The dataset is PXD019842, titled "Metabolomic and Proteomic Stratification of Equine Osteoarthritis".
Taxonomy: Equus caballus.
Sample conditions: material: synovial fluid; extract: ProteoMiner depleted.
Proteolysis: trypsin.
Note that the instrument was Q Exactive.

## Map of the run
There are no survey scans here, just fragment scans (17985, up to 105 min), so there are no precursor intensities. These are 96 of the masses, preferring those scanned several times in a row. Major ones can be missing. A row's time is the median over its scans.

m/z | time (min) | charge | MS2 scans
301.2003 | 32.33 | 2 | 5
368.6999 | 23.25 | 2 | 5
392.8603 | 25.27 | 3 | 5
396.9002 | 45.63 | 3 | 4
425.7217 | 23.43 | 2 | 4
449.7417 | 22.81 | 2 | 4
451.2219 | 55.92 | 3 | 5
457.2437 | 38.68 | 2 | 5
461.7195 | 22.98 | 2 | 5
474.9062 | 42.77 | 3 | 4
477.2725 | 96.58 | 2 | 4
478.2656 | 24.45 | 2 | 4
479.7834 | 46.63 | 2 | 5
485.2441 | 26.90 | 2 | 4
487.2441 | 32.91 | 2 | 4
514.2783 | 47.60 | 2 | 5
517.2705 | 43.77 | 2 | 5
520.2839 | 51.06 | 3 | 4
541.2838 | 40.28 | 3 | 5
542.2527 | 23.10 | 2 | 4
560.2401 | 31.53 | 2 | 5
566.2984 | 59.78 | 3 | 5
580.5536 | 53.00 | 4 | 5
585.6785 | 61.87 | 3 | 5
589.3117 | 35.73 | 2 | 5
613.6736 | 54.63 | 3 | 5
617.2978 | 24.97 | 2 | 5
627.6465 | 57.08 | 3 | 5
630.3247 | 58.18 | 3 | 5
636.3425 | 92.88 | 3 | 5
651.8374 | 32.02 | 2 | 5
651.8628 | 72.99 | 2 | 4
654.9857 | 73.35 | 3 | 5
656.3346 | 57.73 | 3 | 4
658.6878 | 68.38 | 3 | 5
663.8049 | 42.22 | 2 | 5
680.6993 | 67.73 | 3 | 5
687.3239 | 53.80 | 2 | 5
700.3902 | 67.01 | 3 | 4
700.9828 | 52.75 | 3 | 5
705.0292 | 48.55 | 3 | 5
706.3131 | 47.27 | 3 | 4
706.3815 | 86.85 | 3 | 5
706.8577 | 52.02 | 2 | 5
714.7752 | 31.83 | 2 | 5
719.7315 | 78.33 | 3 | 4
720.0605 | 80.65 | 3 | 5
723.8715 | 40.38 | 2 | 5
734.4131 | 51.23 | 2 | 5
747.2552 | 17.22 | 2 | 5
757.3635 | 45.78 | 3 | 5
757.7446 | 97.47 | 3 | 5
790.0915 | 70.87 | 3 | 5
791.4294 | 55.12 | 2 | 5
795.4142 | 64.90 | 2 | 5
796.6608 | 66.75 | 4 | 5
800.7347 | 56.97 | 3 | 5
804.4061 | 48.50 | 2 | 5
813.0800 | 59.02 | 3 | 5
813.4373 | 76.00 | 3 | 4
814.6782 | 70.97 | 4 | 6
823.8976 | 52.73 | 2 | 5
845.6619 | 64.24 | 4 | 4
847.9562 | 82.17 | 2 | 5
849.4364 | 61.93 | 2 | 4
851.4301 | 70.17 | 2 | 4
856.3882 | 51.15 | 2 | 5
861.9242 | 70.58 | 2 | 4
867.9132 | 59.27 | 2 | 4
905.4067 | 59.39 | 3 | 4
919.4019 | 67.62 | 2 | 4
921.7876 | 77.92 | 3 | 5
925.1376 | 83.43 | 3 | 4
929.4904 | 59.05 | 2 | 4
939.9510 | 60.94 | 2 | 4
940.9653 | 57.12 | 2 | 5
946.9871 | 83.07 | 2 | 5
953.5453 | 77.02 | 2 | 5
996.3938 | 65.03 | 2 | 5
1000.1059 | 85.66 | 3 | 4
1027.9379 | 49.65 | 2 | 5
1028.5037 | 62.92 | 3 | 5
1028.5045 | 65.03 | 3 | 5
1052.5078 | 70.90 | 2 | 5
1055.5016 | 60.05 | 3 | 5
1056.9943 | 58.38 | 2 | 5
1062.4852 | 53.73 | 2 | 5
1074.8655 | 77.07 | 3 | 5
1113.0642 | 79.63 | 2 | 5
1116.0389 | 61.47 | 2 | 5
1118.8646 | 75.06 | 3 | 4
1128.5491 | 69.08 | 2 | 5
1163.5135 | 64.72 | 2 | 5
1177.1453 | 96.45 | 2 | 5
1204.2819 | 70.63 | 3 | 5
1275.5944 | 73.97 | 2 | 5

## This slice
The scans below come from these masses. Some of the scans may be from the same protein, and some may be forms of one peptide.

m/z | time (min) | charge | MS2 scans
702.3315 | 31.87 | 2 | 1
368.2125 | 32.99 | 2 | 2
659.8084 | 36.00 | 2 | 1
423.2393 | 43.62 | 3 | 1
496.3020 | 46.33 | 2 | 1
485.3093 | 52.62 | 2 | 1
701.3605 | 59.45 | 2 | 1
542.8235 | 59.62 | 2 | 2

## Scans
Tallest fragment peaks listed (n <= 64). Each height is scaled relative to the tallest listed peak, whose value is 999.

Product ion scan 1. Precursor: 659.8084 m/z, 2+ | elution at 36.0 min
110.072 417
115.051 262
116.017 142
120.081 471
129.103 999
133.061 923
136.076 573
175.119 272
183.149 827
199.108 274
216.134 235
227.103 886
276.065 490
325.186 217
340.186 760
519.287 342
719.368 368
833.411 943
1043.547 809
Labelled peaks: 175.119 y1, 519.287 y5, 719.368 y7, 833.411 y8, 1043.547 y10, 276.065 b2, 325.186 internal PLN
What it could be:
1. DC[Carbamidomethyl]PLNAEAVSSR (0.90)
From: AP complex subunit beta (AP1B1, A0A9L0TQP3)

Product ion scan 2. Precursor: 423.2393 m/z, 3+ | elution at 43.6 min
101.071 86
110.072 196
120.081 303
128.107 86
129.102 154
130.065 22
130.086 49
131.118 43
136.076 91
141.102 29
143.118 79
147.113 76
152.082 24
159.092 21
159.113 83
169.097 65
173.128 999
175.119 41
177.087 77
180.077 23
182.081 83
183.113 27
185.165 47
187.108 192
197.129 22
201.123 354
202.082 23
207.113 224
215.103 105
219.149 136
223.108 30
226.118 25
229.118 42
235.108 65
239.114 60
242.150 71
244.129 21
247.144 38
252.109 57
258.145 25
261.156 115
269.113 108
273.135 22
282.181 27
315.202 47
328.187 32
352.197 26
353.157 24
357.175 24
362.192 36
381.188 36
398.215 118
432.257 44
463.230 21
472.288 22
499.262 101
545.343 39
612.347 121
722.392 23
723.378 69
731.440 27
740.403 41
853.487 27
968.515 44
Labelled peaks: 147.113 y1, 261.156 y2, 398.215 y3, 499.262 y4, 612.347 y5, 740.403 y6, 853.487 y7, 968.515 y8, 201.123 b2, 129.102 y1-18, 130.086 y1-17, 244.129 y2-17, 381.188 y3-17, 722.392 y6-18, 723.378 y6-17, 362.192 y6-17^2, 183.113 b2-18, 282.181 b3-18, 173.128 a2, 187.108 internal VD-28, 215.103 internal VD, 229.118 internal DL, 239.114 internal TH, 242.150 internal LQ, 252.109 internal HN, 328.187 internal LVD, 352.197 internal LTH, 353.157 internal THN, 357.175 internal DLQ, 101.071 immonium Q, 110.072 immonium H
What it could be:
1. SLVDLQLTHNK (0.99)
From: Lumican (LUM, A0A9L0T021)

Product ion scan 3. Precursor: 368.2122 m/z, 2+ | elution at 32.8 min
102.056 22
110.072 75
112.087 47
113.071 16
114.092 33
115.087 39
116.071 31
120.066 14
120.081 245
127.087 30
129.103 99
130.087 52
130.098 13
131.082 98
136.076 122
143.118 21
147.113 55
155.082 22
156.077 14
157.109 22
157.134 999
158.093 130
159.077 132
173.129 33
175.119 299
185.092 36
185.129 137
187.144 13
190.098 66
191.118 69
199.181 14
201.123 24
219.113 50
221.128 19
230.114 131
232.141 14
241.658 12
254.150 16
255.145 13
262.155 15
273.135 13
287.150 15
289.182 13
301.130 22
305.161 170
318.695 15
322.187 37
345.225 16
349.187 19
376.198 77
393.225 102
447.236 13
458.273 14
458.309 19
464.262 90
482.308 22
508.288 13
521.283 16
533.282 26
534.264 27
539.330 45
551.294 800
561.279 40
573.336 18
Labelled peaks: 175.119 y1, 322.187 y2, 393.225 y3, 464.262 y4, 551.294 y5, 185.129 b2, 157.109 y1-18, 158.093 y1-17, 305.161 y2-17, 376.198 y3-17, 447.236 y4-17, 533.282 y5-18, 534.264 y5-17, 254.150 b3-18, 157.134 a2, 131.082 internal SA-28, 159.077 internal SA, 173.129 internal IS-28, 191.118 internal AF-28, 201.123 internal IS, 219.113 internal AF, 230.114 internal SAA, 112.087 immonium R-17, 120.081 immonium F
What it could be:
1. AISAAFR (0.99)
From: Lumican (LUM, A0A9L0T021)

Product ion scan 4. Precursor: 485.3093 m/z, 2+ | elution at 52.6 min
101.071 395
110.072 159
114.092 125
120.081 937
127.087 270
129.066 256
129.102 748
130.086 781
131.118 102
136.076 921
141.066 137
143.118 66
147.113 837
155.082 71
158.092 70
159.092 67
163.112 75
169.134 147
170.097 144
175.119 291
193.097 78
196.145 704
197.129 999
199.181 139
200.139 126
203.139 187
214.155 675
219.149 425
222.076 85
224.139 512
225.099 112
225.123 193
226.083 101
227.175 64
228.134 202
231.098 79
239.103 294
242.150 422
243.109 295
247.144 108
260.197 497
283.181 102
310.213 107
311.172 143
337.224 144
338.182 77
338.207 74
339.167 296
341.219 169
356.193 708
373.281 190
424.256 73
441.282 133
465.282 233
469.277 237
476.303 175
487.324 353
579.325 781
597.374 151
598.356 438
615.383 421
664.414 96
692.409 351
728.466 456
Labelled peaks: 147.113 y1, 260.197 y2, 373.281 y3, 487.324 y4, 615.383 y5, 728.466 y6, 242.150 b2, 129.102 y1-18, 130.086 y1-17, 598.356 y5-17, 224.139 b2-18, 225.123 b2-17, 337.224 b3-18, 338.207 b3-17, 465.282 b4-18, 579.325 b5-18, 692.409 b6-18, 101.071 a1, 214.155 a2, 476.303 precursor-18^2, 199.181 internal LI-28, 200.139 internal NL-28, 227.175 internal LI, 228.134 internal NL, 243.109 internal QN, 341.219 internal NLL, 356.193 internal IQN, 469.277 internal LIQN
What it could be:
1. QLIQNLLK (0.99)
From: L-lactate dehydrogenase (LDHA, A0A9L0S7B8)

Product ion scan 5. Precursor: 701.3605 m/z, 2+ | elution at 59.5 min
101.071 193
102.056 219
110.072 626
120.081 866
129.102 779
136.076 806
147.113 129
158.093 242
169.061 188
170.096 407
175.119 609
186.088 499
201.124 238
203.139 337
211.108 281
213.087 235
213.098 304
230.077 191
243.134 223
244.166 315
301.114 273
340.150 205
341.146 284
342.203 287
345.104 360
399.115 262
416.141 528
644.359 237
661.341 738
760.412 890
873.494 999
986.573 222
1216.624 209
Labelled peaks: 175.119 y1, 661.341 y5, 760.412 y6, 873.494 y7, 986.573 y8, 1216.624 y10, 186.088 b2, 301.114 b3, 416.141 b4, 169.061 b2-17, 399.115 b4-17, 158.093 a2, 230.077 internal ND, 342.203 internal DII, 345.104 internal NDD
What it could be:
1. ANDDIIVSWVNR (0.99)
From: a variant or close relative of Lymphocyte cytosolic protein 1 (LCP1, A0A5F5Q0H5)

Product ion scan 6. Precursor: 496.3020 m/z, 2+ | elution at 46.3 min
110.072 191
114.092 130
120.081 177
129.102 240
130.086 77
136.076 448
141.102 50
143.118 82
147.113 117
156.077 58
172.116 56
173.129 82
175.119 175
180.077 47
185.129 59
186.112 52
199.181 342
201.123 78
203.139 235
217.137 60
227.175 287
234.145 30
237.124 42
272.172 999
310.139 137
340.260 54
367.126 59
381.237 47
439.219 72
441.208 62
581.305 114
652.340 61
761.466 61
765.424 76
Labelled peaks: 175.119 y1, 272.172 y2, 581.305 y5, 652.340 y6, 765.424 y7, 227.175 b2, 340.260 b3, 199.181 a2, 185.129 internal LA, 310.139 internal PPD
What it could be:
1. LILAPPDPR (0.99)
From: Hormone-sensitive lipase (LIPE, A0A5F5PSX1)

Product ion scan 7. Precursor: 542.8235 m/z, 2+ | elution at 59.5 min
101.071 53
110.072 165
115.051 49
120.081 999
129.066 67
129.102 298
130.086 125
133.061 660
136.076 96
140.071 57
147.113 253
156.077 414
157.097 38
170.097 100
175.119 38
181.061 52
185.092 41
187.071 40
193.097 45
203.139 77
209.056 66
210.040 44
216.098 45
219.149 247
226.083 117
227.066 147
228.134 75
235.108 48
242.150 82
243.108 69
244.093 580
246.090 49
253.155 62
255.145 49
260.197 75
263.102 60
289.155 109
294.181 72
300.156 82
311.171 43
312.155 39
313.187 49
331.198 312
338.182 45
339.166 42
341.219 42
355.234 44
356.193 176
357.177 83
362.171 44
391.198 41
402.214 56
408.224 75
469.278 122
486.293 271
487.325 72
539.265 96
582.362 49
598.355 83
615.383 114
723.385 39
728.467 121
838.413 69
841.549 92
Against scan 4, this peptide measures about 115.03 Da heavier. Recurring here: that scan's y1, y2, y4, y5 and y6. Shifted by that mass: that scan's b2 to 357.177 (b3 here).
Labelled peaks: 147.113 y1, 260.197 y2, 487.325 y4, 615.383 y5, 728.467 y6, 841.549 y7, 244.093 b2, 357.177 b3, 129.102 y1-18, 130.086 y1-17, 598.355 y5-17, 226.083 b2-18, 227.066 b2-17, 339.166 b3-18, 216.098 a2, 341.219 internal NLL, 355.234 internal QLI, 356.193 internal IQN, 469.278 internal LIQN, 101.071 immonium Q
What it could be:
1. DQLIQNLLK (0.99)
From: L-lactate dehydrogenase (LDHA, A0A9L0S7B8)

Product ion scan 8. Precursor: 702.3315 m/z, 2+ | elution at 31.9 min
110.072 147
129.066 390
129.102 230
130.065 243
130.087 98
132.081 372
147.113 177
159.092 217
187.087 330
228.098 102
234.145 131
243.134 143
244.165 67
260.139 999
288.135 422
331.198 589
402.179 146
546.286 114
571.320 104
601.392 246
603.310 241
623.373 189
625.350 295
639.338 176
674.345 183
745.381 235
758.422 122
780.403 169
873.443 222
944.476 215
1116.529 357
Labelled peaks: 147.113 y1, 234.145 y2, 331.198 y3, 546.286 y6, 603.310 y7, 674.345 y8, 745.381 y9, 873.443 y11, 944.476 y12, 1116.529 y14, 288.135 b2, 129.102 y1-18, 130.087 y1-17, 260.139 a2, 129.066 internal AG, 159.092 immonium W
What it could be:
1. TWGDAGAAAGGGTPSK (0.99)
From: Protein kinase cAMP-dependent type II regulatory subunit beta (PRKAR2B, A0A9L0TB81)

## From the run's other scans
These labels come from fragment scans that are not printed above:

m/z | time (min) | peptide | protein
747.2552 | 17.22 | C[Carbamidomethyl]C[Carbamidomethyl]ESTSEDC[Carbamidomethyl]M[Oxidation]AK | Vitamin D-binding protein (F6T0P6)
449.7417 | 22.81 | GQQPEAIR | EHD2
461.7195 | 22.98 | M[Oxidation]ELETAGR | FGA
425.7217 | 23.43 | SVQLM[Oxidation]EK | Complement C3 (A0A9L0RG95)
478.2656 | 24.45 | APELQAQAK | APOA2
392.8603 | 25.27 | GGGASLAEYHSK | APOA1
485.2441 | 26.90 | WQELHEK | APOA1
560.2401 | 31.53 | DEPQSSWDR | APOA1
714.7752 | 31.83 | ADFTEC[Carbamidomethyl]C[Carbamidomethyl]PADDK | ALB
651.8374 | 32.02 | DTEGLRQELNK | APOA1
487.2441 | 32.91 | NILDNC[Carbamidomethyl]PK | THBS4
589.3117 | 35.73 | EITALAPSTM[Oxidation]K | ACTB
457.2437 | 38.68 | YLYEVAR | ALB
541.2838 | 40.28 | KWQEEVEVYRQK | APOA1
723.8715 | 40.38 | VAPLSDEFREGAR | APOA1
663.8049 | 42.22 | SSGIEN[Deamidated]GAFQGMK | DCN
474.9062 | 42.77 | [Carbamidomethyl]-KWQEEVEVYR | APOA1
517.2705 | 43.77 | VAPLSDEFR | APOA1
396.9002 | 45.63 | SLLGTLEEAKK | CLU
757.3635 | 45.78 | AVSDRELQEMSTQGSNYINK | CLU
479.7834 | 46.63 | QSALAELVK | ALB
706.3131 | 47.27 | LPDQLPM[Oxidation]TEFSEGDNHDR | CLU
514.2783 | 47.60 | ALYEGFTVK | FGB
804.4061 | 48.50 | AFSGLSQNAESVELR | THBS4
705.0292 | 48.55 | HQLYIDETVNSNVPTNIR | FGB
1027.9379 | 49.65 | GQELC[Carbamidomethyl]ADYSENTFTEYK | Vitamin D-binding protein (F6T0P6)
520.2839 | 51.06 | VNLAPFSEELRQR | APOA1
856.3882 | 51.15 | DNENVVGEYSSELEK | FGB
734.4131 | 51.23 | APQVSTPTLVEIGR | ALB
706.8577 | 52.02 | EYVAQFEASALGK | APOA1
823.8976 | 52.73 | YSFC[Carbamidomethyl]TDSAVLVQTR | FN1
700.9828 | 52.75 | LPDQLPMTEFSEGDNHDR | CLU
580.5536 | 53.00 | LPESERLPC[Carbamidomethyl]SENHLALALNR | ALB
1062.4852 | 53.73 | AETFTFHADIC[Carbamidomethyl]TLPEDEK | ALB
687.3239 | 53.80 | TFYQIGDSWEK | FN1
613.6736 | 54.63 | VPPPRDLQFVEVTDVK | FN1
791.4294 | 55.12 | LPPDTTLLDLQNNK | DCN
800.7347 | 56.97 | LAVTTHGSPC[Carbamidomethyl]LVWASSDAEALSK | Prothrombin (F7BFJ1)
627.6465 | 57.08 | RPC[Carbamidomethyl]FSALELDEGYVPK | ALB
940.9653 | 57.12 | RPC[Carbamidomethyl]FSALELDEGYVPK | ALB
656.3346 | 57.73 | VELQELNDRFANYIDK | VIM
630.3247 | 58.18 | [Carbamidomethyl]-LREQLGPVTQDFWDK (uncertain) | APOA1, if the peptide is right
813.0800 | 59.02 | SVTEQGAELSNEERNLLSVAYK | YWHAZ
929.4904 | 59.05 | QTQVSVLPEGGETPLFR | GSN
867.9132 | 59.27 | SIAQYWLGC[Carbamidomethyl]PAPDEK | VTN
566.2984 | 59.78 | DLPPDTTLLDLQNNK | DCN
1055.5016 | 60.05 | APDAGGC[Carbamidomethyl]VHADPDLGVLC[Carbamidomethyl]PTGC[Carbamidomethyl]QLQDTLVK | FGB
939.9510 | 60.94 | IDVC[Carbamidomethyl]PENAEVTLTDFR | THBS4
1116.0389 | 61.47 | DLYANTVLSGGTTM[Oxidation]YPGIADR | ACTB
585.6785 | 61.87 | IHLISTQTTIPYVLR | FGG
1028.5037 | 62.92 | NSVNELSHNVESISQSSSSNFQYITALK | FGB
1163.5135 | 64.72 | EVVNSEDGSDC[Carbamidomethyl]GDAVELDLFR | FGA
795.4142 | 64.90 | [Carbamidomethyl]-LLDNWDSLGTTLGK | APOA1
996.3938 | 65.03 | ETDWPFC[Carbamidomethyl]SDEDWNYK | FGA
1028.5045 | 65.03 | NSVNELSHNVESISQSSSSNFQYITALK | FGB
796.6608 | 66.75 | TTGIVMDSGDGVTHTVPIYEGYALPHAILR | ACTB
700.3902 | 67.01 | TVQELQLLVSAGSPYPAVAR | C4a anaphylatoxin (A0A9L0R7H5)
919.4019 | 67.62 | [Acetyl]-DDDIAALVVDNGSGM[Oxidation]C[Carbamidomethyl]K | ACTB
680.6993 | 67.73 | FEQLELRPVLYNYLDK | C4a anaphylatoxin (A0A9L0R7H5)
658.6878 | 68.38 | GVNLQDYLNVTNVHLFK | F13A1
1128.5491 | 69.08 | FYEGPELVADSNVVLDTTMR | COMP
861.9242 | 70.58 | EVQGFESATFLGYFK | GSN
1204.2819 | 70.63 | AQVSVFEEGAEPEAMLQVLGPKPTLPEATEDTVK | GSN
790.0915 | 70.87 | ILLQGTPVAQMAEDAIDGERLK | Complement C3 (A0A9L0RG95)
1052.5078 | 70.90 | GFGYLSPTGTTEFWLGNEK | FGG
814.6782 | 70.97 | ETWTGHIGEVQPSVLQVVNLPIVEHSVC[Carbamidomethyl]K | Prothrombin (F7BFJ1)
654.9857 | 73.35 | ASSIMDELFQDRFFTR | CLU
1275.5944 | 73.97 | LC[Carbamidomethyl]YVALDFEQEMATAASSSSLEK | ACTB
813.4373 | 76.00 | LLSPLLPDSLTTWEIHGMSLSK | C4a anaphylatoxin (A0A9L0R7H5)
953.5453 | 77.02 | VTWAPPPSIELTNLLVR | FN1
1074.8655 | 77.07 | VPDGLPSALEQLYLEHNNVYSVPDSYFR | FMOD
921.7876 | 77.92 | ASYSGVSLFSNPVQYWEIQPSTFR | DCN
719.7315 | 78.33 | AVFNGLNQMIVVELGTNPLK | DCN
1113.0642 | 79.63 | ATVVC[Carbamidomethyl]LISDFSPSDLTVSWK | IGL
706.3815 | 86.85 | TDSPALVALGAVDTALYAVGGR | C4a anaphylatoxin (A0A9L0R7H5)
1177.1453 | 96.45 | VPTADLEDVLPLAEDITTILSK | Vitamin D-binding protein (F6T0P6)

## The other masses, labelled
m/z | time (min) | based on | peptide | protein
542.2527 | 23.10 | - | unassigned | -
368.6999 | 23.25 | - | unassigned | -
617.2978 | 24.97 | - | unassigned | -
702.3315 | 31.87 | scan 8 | TWGDAGAAAGGGTPSK | PRKAR2B
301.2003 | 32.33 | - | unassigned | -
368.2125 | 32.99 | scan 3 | AISAAFR | LUM
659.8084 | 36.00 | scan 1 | DC[Carbamidomethyl]PLNAEAVSSR | AP1B1
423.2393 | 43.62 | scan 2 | SLVDLQLTHNK | LUM
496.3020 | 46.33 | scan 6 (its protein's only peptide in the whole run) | LILAPPDPR | LIPE (rests on one peptide)
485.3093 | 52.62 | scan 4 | QLIQNLLK | LDHA
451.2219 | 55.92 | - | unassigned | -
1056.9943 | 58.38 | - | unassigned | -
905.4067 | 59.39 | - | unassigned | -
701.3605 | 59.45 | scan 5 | ANDDIIVSWVNR | a variant or close relative of LCP1
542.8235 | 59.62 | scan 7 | DQLIQNLLK | LDHA
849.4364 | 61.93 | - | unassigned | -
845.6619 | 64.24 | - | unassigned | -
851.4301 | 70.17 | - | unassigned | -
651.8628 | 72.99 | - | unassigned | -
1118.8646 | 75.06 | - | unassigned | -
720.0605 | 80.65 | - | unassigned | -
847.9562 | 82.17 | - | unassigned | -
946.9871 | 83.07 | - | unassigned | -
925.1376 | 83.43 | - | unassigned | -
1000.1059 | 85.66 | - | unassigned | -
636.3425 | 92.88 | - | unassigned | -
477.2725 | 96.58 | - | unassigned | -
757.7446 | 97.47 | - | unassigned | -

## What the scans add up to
- Scans 2 and 3: 2 peptides of Lumican (LUM, A0A9L0T021). These scans cover residues 154-164 and 191-197 of its 354 residues.
- Scans 4 and 7: 2 peptides of L-lactate dehydrogenase (LDHA, A0A9L0S7B8). These scans cover residues 100-108 of its 426 residues.